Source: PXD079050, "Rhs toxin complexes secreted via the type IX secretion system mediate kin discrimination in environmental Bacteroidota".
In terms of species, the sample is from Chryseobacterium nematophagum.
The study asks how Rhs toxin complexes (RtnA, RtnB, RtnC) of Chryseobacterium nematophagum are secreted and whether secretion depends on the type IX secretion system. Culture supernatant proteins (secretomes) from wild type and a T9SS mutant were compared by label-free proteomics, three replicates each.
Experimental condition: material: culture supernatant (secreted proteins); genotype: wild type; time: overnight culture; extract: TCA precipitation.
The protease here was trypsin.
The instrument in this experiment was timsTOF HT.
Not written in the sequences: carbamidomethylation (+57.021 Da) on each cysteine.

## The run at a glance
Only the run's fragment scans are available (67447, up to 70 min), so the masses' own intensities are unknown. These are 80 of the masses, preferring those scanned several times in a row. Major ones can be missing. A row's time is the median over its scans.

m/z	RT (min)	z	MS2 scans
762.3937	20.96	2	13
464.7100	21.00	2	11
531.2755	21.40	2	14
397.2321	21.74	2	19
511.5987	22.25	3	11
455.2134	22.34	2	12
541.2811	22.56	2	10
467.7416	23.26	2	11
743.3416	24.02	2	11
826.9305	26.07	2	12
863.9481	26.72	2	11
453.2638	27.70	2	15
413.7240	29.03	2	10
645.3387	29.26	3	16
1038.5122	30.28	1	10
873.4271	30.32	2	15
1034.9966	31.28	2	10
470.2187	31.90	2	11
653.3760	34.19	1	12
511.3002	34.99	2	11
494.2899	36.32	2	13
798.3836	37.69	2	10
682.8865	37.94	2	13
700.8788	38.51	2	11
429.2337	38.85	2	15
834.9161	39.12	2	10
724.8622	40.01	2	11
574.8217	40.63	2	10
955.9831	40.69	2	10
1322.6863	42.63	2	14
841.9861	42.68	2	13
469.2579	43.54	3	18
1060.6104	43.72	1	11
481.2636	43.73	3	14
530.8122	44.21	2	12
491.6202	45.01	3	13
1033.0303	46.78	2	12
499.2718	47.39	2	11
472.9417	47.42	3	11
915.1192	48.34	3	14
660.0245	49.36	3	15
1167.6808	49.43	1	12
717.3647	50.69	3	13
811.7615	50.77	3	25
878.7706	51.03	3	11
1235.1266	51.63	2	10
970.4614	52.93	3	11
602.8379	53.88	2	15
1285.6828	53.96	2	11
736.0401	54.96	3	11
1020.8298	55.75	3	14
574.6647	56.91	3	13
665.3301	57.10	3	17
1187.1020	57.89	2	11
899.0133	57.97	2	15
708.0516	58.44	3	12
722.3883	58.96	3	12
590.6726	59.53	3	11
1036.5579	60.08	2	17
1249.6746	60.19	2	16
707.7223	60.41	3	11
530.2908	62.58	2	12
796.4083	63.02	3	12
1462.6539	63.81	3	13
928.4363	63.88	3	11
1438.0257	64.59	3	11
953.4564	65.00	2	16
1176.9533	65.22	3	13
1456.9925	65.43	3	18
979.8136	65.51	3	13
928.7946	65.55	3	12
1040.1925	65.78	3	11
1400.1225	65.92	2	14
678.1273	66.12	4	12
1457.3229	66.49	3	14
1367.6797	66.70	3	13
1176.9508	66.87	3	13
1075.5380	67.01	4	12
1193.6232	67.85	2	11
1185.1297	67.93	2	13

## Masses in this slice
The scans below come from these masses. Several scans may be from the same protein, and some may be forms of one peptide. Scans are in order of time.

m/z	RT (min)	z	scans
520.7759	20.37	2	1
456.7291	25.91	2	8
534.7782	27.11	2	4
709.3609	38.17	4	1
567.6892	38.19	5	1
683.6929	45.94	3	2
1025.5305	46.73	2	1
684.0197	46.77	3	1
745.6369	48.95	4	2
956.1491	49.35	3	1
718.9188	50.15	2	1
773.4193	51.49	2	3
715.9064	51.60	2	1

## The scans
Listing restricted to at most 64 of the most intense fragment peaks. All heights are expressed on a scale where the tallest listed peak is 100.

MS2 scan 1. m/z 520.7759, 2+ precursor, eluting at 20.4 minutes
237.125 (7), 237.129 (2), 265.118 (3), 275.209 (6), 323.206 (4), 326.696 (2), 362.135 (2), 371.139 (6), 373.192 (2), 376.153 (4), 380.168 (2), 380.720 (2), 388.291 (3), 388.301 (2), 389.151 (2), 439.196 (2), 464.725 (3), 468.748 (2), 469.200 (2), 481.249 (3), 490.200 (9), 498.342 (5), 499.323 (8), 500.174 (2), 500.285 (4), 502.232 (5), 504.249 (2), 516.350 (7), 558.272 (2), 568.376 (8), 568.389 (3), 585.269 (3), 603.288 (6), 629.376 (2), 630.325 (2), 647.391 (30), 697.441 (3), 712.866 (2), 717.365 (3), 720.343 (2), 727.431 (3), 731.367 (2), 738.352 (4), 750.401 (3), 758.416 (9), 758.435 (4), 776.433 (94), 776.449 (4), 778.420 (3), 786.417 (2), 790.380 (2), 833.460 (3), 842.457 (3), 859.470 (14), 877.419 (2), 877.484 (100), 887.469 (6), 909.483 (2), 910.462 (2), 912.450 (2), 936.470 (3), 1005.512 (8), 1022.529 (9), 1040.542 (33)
Shortlist:
#1 YTEMQLKK (0.99)
Source protein: Uncharacterized protein (D1632_15940, A0A3M7LA08)
Annotation:
- 237.125: a2
- 265.118: b2
- 275.209: y2
- 371.139: int(EMQ-H2O)
- 373.192: int(MQL)
- 376.153: b3-H2O
- 388.291: y3
- 389.151: int(EMQ)
- 490.200: int(TEMQ)
- 498.342: y4-H2O
- 499.323: y4-NH3
- 502.232: int(EMQL)
- 516.350: y4
- 647.391: y5
- 758.416: y6-H2O
- 776.433: y6
- 859.470: y7-H2O
- 877.419: b7-NH3
- 877.484: y7
- 1040.542: precursor

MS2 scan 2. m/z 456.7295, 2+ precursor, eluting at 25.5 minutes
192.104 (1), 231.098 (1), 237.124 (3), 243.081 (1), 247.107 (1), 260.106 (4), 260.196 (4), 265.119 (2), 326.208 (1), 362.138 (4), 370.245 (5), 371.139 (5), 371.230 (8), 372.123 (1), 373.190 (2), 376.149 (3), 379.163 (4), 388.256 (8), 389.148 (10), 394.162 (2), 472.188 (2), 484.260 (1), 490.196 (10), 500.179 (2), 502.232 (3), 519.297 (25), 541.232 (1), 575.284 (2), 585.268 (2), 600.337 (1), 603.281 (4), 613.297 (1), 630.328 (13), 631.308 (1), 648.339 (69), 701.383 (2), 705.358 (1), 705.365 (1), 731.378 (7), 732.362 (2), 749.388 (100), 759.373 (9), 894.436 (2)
Relative to scan 1, the neutral mass is about 128.09 Da lighter. Recurring here: scan 1's b2. Moved by the same mass: scan 1's y3 to 260.196 (y2 here), y4 to 388.256 (y3 here), y5 to 519.297 (y4 here), y6 to 648.339 (y5 here), y7 to 749.388 (y6 here).
Shortlist:
#1 YTEMQLK (0.99)
Source protein: Uncharacterized protein (D1632_15940, A0A3M7LA08)
Annotation:
- 231.098: int(TE)
- 237.124: a2
- 247.107: b2-H2O
- 260.106: int(MQ)
- 260.196: y2
- 265.119: b2
- 362.138: int(TEM)
- 370.245: y3-H2O
- 371.139: int(EMQ-H2O)
- 371.230: y3-NH3
- 373.190: int(MQL)
- 376.149: b3-H2O
- 388.256: y3
- 389.148: int(EMQ)
- 394.162: b3
- 490.196: int(TEMQ)
- 502.232: int(EMQL)
- 519.297: y4
- 630.328: y5-H2O
- 631.308: y5-NH3
- 648.339: y5
- 731.378: y6-H2O
- 732.362: y6-NH3
- 749.388: y6

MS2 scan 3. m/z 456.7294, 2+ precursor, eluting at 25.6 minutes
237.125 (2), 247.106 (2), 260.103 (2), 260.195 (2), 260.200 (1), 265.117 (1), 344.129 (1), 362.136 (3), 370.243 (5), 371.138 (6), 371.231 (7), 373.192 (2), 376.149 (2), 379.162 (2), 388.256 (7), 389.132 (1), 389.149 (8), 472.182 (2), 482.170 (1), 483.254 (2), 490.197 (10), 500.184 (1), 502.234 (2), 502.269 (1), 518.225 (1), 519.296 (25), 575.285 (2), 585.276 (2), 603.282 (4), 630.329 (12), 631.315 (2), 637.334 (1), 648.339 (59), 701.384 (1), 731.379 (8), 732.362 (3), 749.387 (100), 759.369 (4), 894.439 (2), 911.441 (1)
The same precursor as scan 2 and at about the same time. The peaks in common include scan 2's b2, y2, y3, y4, y5 and y6.
Shortlist:
#1 YTEMQLK (0.99)
Source protein: Uncharacterized protein (D1632_15940, A0A3M7LA08)
Annotation:
- 237.125: a2
- 247.106: b2-H2O
- 260.195: y2
- 265.117: b2
- 344.129: int(TEM-H2O)
- 362.136: int(TEM)
- 370.243: y3-H2O
- 371.138: int(EMQ-H2O)
- 371.231: y3-NH3
- 373.192: int(MQL)
- 376.149: b3-H2O
- 388.256: y3
- 389.149: int(EMQ)
- 490.197: int(TEMQ)
- 502.234: int(EMQL)
- 502.269: y4-NH3
- 519.296: y4
- 630.329: y5-H2O
- 631.315: y5-NH3
- 648.339: y5
- 731.379: y6-H2O
- 732.362: y6-NH3
- 749.387: y6

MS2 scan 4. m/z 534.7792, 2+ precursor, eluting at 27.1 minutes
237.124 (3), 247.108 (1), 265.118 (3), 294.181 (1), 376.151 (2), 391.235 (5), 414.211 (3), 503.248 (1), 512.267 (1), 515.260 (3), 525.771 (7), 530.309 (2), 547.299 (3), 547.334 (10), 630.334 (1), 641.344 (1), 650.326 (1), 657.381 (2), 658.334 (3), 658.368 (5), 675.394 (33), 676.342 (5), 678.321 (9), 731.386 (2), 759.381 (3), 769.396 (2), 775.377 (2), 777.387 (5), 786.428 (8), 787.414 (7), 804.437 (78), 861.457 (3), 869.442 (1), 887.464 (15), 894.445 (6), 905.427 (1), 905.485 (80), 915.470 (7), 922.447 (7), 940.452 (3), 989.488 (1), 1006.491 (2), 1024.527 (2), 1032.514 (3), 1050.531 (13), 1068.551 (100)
Shortlist: no confident match

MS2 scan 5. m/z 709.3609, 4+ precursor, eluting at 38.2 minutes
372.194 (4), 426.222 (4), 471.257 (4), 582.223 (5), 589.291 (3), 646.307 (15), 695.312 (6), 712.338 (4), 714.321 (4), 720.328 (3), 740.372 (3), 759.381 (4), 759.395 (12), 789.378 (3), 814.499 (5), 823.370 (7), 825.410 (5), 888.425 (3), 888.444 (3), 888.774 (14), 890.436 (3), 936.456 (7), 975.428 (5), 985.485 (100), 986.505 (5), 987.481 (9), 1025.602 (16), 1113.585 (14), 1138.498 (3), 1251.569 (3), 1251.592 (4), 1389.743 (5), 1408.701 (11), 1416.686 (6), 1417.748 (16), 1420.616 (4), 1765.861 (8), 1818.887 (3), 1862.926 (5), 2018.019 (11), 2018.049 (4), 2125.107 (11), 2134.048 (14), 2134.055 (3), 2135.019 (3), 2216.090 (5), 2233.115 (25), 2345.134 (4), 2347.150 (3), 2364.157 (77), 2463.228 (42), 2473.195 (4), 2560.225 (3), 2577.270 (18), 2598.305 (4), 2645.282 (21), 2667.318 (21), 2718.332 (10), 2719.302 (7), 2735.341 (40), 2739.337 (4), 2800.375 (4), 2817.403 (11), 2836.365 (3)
Shortlist:
#1 VASNVMVDRPDGGFYLKPEIGYHNR (0.99)
Source protein: Outer membrane protein beta-barrel domain-containing protein (D1632_13970, A0A3M7L7H7)
Annotation:
- 372.194: b4
- 426.222: y3
- 471.257: b5
- 589.291: y4
- 646.307: y5
- 759.395: y6
- 888.425: y7
- 888.774: y23 3+
- 985.485: y8
- 1113.585: y9
- 1389.743: y11
- 1765.861: y15
- 1862.926: y16
- 2134.048: y18
- 2216.090: y19-NH3
- 2233.115: y19
- 2347.150: y20-NH3
- 2364.157: y20
- 2463.228: y21
- 2560.225: y22-NH3
- 2577.270: y22
- 2718.332: y24-NH3
- 2735.341: y24

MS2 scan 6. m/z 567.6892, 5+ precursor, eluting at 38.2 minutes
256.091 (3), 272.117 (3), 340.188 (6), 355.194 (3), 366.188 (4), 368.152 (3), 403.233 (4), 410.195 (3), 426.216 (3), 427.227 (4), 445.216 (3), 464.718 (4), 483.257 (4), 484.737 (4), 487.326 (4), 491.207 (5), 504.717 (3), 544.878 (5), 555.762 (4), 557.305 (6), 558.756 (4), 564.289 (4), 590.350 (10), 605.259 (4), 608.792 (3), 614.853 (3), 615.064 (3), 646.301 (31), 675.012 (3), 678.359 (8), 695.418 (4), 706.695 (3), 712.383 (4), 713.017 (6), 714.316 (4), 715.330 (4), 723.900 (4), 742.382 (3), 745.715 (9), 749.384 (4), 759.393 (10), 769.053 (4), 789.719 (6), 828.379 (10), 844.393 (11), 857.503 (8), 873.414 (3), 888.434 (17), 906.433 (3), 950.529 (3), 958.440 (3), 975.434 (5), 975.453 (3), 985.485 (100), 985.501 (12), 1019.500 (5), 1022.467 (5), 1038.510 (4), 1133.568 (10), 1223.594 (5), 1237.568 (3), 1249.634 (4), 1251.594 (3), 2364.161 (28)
Same neutral mass as scan 5, at another charge and at about the same time. The peaks in common include that scan's y3, y5, y6, y7, y8 and y20.
Shortlist:
#1 VASNVMVDRPDGGFYLKPEIGYHNR (0.90)
Source protein: Outer membrane protein beta-barrel domain-containing protein (D1632_13970, A0A3M7L7H7)
Annotation:
- 340.188: int(PEI)
- 426.216: y3
- 484.737: y8-NH3 2+
- 557.305: y9 2+
- 564.289: precursor-NH3 5+
- 646.301: y5
- 749.384: b21 3+
- 759.393: y6
- 888.434: y7
- 985.485: y8
- 1038.510: b19 2+
- 1223.594: b12-H2O
- 2364.161: y20

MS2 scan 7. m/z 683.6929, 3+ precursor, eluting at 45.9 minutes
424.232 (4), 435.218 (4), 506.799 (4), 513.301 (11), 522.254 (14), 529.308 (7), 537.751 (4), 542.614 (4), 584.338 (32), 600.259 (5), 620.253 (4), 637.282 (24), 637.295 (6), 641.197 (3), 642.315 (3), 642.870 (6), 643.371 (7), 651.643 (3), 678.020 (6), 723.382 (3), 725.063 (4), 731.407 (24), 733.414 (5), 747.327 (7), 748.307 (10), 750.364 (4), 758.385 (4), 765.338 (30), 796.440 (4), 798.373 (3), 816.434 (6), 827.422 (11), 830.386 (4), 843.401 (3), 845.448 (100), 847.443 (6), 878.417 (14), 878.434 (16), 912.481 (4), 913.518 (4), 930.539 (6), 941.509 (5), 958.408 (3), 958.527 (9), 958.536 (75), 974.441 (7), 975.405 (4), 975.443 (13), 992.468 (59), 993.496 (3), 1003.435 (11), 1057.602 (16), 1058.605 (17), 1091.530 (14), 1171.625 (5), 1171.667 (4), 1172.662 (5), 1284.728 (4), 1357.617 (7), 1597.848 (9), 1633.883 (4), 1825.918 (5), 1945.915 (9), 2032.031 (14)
Shortlist:
#1 KGDVLAFNIVNIQDSSSNK (0.99)
Source protein: Uncharacterized protein (D1632_15940, A0A3M7LA08)
Annotation:
- 435.218: y4
- 513.301: b5
- 522.254: y5
- 529.308: b10 2+
- 537.751: y10-NH3 2+
- 584.338: b6
- 620.253: y6-NH3
- 637.282: y6
- 642.870: b12 2+
- 643.371: b12 2+ M+1
- 678.020: precursor-NH3 3+
- 731.407: b7
- 747.327: y7-H2O
- 748.307: y7-NH3
- 765.338: y7
- 845.448: b8
- 878.417: y8
- 930.539: a9
- 941.509: b9-NH3
- 958.536: b9
- 974.441: y9-H2O
- 975.443: y9-NH3
- 992.468: y9
- 1057.602: b10
- 1058.605: b10 M+1
- 1091.530: y10
- 1284.728: b12

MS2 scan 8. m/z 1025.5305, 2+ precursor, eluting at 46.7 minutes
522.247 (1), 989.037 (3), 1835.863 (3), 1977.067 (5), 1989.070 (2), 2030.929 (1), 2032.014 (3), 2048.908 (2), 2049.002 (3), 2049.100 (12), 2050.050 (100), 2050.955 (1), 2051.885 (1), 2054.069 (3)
Shortlist:
#1 KGDVLAFNIVNIQ[Deamidated]DSSSNK (0.20)
#2 KGDVLAFNIVN[Deamidated]IQDSSSNK (0.10)
#3 KGDVLAFN[Deamidated]IVNIQDSSSNK (0.10)
#4 KGDVLAFNIVNIQDSSSNK at M+1 (0.05)
#5 another sequence or form (0.55)
Source protein: Uncharacterized protein (D1632_15940, A0A3M7LA08), if the peptide is right
Annotation for the leading candidate:
- 522.247: y5
- 2050.050: precursor

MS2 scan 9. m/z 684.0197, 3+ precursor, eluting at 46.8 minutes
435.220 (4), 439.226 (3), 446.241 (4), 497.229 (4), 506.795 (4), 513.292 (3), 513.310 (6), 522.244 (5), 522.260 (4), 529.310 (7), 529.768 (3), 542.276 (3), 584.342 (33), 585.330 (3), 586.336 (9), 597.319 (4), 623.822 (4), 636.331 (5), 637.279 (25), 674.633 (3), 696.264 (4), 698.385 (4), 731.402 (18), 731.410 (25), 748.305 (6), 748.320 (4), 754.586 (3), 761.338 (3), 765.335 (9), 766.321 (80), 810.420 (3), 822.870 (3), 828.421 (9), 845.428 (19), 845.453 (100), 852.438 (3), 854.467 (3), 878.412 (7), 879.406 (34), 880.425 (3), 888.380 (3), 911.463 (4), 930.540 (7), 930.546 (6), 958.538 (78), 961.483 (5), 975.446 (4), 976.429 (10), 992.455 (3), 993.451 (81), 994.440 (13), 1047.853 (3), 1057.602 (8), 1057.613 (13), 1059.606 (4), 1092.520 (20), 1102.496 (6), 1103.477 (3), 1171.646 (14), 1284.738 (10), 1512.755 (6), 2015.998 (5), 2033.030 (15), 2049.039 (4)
Relative to scan 7, the neutral mass is about 0.98 Da heavier. Shared peaks include that scan's b7, b8, b9, b10, b10 2+, b12, y4 and y6. Moved by the same mass: scan 7's y7 to 766.321, y8 to 879.406, y9 to 993.451, y10 to 1092.520.
Shortlist:
#1 KGDVLAFNIVNIQ[Deamidated]DSSSNK (0.99)
Source protein: Uncharacterized protein (D1632_15940, A0A3M7LA08)
Annotation:
- 435.220: y4
- 446.241: int(LAFN)
- 497.229: y9 2+
- 513.310: b5
- 529.310: b10 2+
- 584.342: b6
- 586.336: b11 2+
- 637.279: y6
- 698.385: b13-H2O 2+
- 731.410: b7
- 748.305: y7-H2O
- 766.321: y7
- 828.421: b8-NH3
- 845.453: b8
- 879.406: y8
- 930.540: a9
- 958.538: b9
- 961.483: y18 2+
- 975.446: y9-H2O
- 976.429: y9-NH3
- 993.451: y9
- 1057.602: b10
- 1092.520: y10
- 1171.646: b11
- 1284.738: b12

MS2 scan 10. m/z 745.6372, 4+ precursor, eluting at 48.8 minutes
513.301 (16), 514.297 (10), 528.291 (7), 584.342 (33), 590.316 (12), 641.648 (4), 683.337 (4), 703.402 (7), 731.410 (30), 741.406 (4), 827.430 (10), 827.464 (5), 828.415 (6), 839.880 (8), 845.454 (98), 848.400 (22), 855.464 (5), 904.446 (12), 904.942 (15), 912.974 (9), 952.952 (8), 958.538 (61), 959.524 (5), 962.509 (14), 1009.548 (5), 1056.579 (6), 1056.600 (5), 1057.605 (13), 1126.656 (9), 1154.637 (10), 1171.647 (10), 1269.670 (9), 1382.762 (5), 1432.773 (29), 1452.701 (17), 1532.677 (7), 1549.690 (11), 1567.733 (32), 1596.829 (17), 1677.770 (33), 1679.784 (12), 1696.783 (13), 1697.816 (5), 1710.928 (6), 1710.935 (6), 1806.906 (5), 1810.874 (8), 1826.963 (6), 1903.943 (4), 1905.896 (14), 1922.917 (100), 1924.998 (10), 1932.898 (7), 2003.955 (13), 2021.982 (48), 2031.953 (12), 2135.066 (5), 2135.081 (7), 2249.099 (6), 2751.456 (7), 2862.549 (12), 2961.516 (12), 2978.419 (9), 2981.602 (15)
Compared with scan 9, the neutral mass is about 929.48 Da heavier. Recurring here: scan 9's b5, b6, b7, b8, b9, b10 and b11. Moved by the same mass: scan 9's y9 to 1922.917 (y17 here), y10 to 2021.982 (y18 here).
Shortlist:
#1 KGDVLAFNIVNIQDSSSNKDMITNN[Deamidated]LK (0.50)
#2 KGDVLAFNIVNIQDSSSNKDMITN[Deamidated]NLK (0.45)
The doubt is over which residue is modified.
Source protein: Uncharacterized protein (D1632_15940, A0A3M7LA08)
Annotation for the leading candidate:
- 513.301: b5
- 584.342: b6
- 590.316: y5
- 641.648: y17 3+
- 683.337: y12 2+
- 703.402: y6
- 731.410: b7
- 839.880: y15-NH3 2+
- 845.454: b8
- 848.400: y15 2+
- 904.942: y16 2+
- 952.952: y17-H2O 2+
- 958.538: b9
- 1057.605: b10
- 1171.647: b11
- 1452.701: y13
- 1567.733: y14
- 1596.829: b15-H2O
- 1677.770: y15-H2O
- 1905.896: y17-NH3
- 1922.917: y17
- 2003.955: y18-H2O
- 2021.982: y18
- 2135.066: y19
- 2249.099: y20

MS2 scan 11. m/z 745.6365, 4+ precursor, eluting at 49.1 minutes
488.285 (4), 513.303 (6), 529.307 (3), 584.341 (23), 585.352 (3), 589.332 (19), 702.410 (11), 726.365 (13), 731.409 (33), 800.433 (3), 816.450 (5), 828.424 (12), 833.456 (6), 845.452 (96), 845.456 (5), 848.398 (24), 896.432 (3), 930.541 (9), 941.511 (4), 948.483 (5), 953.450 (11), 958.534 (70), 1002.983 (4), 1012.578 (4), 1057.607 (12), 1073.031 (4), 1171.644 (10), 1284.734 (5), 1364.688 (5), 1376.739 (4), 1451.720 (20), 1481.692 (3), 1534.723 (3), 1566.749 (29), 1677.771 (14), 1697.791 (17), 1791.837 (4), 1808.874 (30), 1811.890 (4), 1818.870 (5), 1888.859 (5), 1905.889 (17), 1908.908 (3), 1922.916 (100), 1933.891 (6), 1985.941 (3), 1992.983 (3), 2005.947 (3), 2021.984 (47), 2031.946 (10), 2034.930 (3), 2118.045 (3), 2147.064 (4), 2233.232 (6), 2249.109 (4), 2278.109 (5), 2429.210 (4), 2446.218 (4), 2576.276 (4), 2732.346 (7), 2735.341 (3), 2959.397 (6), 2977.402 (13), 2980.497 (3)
Relative to scan 9, the neutral mass is about 929.48 Da heavier. The peaks in common include scan 9's b6, b7, b8, b9, b10, b10 2+, b11 and b12. Shifted by that mass: scan 9's y4 to 1364.688 (y12 here), y6 to 1566.749 (y14 here), y8 to 1808.874 (y16 here), y9 to 1922.916 (y17 here), y10 to 2021.984 (y18 here).
Shortlist:
#1 KGDVLAFNIVNIQ[Deamidated]DSSSNKDMITNNLK (0.98)
Source protein: Uncharacterized protein (D1632_15940, A0A3M7LA08)
Annotation:
- 488.285: y4
- 513.303: b5
- 529.307: b10 2+
- 584.341: b6
- 589.332: y5
- 702.410: y6
- 726.365: y13 2+
- 731.409: b7
- 828.424: b8-NH3
- 833.456: y7
- 845.452: b8
- 848.398: y15 2+
- 896.432: y16-NH3 2+
- 930.541: a9
- 941.511: b9-NH3
- 948.483: y8
- 953.450: y17-NH3 2+
- 958.534: b9
- 1002.983: y18-NH3 2+
- 1057.607: b10
- 1171.644: b11
- 1284.734: b12
- 1364.688: y12
- 1451.720: y13
- 1566.749: y14
- 1677.771: y15-H2O
- 1791.837: y16-NH3
- 1808.874: y16
- 1905.889: y17-NH3
- 1922.916: y17
- 2021.984: y18
- 2118.045: y19-NH3
- 2147.064: b20
- 2249.109: y20
- 2278.109: b21

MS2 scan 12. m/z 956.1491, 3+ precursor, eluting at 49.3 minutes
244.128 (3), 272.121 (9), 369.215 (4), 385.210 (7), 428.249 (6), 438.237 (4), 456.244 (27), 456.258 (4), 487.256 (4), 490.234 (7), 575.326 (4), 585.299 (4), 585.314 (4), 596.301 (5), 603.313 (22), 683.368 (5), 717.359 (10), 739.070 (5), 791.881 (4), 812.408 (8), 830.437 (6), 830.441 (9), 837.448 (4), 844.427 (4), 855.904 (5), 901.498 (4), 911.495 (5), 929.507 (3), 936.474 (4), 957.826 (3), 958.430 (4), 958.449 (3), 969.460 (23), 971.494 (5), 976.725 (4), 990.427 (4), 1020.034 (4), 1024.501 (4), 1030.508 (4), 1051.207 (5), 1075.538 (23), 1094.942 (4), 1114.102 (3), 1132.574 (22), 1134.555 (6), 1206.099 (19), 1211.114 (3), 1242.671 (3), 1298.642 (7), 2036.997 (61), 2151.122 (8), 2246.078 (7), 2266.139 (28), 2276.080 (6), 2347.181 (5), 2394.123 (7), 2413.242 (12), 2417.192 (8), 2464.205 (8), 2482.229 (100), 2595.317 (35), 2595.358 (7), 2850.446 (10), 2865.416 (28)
Shortlist:
#1 GDVLAFNIVNIQDSSSNKDM[Oxidation]ITNNLK (0.90)
Source protein: Uncharacterized protein (D1632_15940, A0A3M7LA08)
Annotation:
- 244.128: a3
- 272.121: b3
- 385.210: b4
- 428.249: a5
- 438.237: b5-H2O
- 456.244: b5
- 585.299: b6-H2O
- 603.313: b6
- 717.359: b7
- 791.881: y14 2+
- 830.441: b8
- 855.904: y15 2+
- 911.495: b9-H2O
- 929.507: b9
- 969.460: y17 2+
- 1075.538: y19 2+
- 1132.574: y20 2+
- 1206.099: y21 2+
- 2036.997: y18
- 2246.078: y20-H2O
- 2347.181: y21-CH4SO
- 2464.205: y22-H2O
- 2482.229: y22
- 2595.317: y23

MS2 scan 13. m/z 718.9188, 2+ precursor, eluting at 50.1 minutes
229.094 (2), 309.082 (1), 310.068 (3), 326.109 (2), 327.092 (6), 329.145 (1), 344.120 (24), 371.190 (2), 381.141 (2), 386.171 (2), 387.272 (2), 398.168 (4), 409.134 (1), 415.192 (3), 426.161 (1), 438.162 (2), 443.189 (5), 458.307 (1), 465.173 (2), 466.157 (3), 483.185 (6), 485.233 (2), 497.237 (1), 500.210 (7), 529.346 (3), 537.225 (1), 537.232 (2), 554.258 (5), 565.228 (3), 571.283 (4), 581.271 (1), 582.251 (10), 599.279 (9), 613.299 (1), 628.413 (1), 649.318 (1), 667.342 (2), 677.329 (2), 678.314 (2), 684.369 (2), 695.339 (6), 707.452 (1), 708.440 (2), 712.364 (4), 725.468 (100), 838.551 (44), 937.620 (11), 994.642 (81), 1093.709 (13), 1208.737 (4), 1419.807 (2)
Shortlist:
#1 NNDVGVIPVAALVR (0.99)
Source protein: Outer membrane protein beta-barrel domain-containing protein (D1632_13970, A0A3M7L7H7)
Annotation:
- 229.094: b2
- 326.109: b3-H2O
- 327.092: b3-NH3
- 329.145: int(NDV)
- 344.120: b3
- 371.190: int(DVGV)
- 387.272: y3
- 415.192: a4
- 426.161: b4-NH3
- 443.189: b4
- 458.307: y4
- 483.185: b5-NH3
- 500.210: b5
- 529.346: y5
- 571.283: a6
- 581.271: b6-H2O
- 582.251: b6-NH3
- 599.279: b6
- 628.413: y6
- 684.369: a7
- 695.339: b7-NH3
- 708.440: y7-NH3
- 712.364: b7
- 725.468: y7
- 838.551: y8
- 937.620: y9
- 994.642: y10
- 1093.709: y11
- 1208.737: y12

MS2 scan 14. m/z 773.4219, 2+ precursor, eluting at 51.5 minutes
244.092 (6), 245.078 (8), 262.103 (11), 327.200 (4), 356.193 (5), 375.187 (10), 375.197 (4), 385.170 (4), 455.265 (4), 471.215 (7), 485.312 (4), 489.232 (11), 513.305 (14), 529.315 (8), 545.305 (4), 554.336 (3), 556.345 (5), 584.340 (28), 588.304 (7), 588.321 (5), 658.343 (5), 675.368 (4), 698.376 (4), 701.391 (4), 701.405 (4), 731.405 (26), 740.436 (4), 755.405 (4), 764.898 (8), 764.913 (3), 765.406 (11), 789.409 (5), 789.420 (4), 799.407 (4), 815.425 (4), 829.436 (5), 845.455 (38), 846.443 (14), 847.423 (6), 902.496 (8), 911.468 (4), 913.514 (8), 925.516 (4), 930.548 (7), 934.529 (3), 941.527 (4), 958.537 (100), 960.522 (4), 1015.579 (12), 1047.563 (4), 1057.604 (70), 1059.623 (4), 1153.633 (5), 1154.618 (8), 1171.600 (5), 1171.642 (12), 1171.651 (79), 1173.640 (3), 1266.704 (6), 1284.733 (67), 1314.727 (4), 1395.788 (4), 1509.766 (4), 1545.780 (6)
Relative to scan 7, the neutral mass is about 503.23 Da lighter. Shared peaks include that scan's b5, b6, b7, b8, b9, b10, b10 2+ and b12. Moved by the same mass: scan 7's y7 to 262.103 (y2 here), y8 to 375.187 (y3 here), y9 to 489.232 (y4 here), y10 to 588.304 (y5 here).
Shortlist:
#1 KGDVLAFNIVNIQD (0.99)
Source protein: Uncharacterized protein (D1632_15940, A0A3M7LA08)
Annotation:
- 244.092: y2-H2O
- 245.078: y2-NH3
- 262.103: y2
- 356.193: int(NIQ)
- 375.187: y3
- 455.265: int(VNIQ)
- 471.215: y4-H2O
- 485.312: a5
- 489.232: y4
- 513.305: b5
- 529.315: b10 2+
- 556.345: a6
- 584.340: b6
- 588.304: y5
- 698.376: b13-NH3 2+
- 701.391: y6
- 731.405: b7
- 764.898: precursor-NH3 2+
- 765.406: precursor-NH3 2+ M+1
- 815.425: y7
- 845.455: b8
- 930.548: a9
- 958.537: b9
- 1057.604: b10
- 1153.633: b11-H2O
- 1154.618: b11-NH3
- 1171.651: b11
- 1266.704: b12-H2O
- 1284.733: b12

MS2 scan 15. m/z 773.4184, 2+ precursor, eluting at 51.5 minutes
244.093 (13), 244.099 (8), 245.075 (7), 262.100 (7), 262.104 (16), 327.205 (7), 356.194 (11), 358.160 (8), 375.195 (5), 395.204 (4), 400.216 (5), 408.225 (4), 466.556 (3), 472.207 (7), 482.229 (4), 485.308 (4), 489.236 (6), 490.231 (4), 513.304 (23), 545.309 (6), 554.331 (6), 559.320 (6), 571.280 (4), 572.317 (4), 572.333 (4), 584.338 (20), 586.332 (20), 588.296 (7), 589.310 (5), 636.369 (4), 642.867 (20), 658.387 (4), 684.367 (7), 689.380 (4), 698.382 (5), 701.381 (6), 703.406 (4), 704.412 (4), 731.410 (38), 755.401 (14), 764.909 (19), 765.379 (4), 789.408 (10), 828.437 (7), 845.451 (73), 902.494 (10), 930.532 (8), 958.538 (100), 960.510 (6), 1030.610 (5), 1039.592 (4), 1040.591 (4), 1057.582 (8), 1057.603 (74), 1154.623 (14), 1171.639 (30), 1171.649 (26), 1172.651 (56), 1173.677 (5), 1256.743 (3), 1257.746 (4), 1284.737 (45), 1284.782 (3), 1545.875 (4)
The same precursor as scan 14 and at about the same time. Recurring here: that scan's b9, b10, b11, b12, y2, y4, y5 and y6.
Shortlist:
#1 KGDVLAFNIVNIQD (0.99)
Source protein: Uncharacterized protein (D1632_15940, A0A3M7LA08)
Annotation:
- 244.093: y2-H2O
- 245.075: y2-NH3
- 262.104: y2
- 327.205: int(NIV)
- 356.194: int(NIQ)
- 358.160: y3-NH3
- 400.216: b4
- 472.207: y4-NH3
- 485.308: a5
- 489.236: y4
- 513.304: b5
- 571.280: y5-NH3
- 584.338: b6
- 586.332: b11 2+
- 588.296: y5
- 642.867: b12 2+
- 684.367: y6-NH3
- 698.382: b13-NH3 2+
- 701.381: y6
- 731.410: b7
- 764.909: precursor-NH3 2+
- 828.437: b8-NH3
- 845.451: b8
- 958.538: b9
- 1039.592: b10-H2O
- 1040.591: b10-NH3
- 1057.603: b10
- 1154.623: b11-NH3
- 1171.649: b11
- 1256.743: a12
- 1257.746: a12 M+1
- 1284.737: b12

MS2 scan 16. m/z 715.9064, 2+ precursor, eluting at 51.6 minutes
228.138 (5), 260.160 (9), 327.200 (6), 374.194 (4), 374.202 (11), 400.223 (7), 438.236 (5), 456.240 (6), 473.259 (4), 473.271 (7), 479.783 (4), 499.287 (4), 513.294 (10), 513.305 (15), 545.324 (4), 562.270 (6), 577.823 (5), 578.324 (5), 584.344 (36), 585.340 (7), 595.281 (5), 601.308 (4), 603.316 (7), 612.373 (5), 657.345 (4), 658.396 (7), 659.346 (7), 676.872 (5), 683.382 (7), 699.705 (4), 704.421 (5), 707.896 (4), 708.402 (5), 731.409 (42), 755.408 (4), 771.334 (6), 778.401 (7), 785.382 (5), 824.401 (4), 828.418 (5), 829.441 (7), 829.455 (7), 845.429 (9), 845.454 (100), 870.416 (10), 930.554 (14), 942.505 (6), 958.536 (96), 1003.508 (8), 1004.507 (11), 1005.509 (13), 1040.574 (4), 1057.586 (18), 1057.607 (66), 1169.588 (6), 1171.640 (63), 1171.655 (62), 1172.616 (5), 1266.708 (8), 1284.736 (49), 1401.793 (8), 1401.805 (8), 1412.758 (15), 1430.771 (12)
Against scan 15, the neutral mass is about 115.02 Da lighter. Shared peaks include scan 15's b5, b6, b7, b8, b9, b10, b11 and b12. Shifted by that mass: scan 15's y4 to 374.202 (y3 here), y5 to 473.271 (y4 here).
Shortlist:
#1 KGDVLAFNIVNIQ (0.99)
Source protein: Uncharacterized protein (D1632_15940, A0A3M7LA08)
Annotation:
- 260.160: y2
- 374.202: y3
- 400.223: b4
- 456.240: y4-NH3
- 473.271: y4
- 513.305: b5
- 577.823: b11-NH3 2+
- 578.324: b11-NH3 2+ M+1
- 584.344: b6
- 683.382: y6-NH3
- 731.409: b7
- 828.418: b8-NH3
- 845.454: b8
- 958.536: b9
- 1040.574: b10-NH3
- 1057.607: b10
- 1171.640: b11
- 1266.708: b12-H2O
- 1284.736: b12

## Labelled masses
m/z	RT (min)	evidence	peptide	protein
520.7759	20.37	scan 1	YTEMQLKK	Uncharacterized protein (A0A3M7LA08)
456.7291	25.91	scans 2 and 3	YTEMQLK	Uncharacterized protein (A0A3M7LA08)
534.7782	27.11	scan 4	no label	-
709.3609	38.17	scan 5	VASNVMVDRPDGGFYLKPEIGYHNR	Outer membrane protein beta-barrel domain-containing protein (A0A3M7L7H7)
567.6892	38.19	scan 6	VASNVMVDRPDGGFYLKPEIGYHNR	Outer membrane protein beta-barrel domain-containing protein (A0A3M7L7H7)
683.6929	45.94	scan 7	KGDVLAFNIVNIQDSSSNK	Uncharacterized protein (A0A3M7LA08)
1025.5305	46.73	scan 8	KGDVLAFNIVNIQ[Deamidated]DSSSNK (only a guess)	Uncharacterized protein (A0A3M7LA08), if the peptide is right
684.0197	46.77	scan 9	KGDVLAFNIVNIQ[Deamidated]DSSSNK	Uncharacterized protein (A0A3M7LA08)
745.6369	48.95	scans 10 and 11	KGDVLAFNIVNIQ[Deamidated]DSSSNKDMITNNLK	Uncharacterized protein (A0A3M7LA08)
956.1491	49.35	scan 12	GDVLAFNIVNIQDSSSNKDM[Oxidation]ITNNLK	Uncharacterized protein (A0A3M7LA08)
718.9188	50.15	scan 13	NNDVGVIPVAALVR	Outer membrane protein beta-barrel domain-containing protein (A0A3M7L7H7)
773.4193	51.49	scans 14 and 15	KGDVLAFNIVNIQD	Uncharacterized protein (A0A3M7LA08)
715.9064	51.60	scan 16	KGDVLAFNIVNIQ	Uncharacterized protein (A0A3M7LA08)

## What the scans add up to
- Scans 1, 2, 3, 7, 9, 10, 11, 12, 14, 15 and 16: 7 peptides of Uncharacterized protein (D1632_15940, A0A3M7LA08). These scans cover residues 124-157 of its 161 residues. Scan 8 may belong here too.
- Scans 5, 6 and 13: 2 peptides of Outer membrane protein beta-barrel domain-containing protein (D1632_13970, A0A3M7L7H7). These scans cover residues 84-97 and 122-146 of its 187 residues.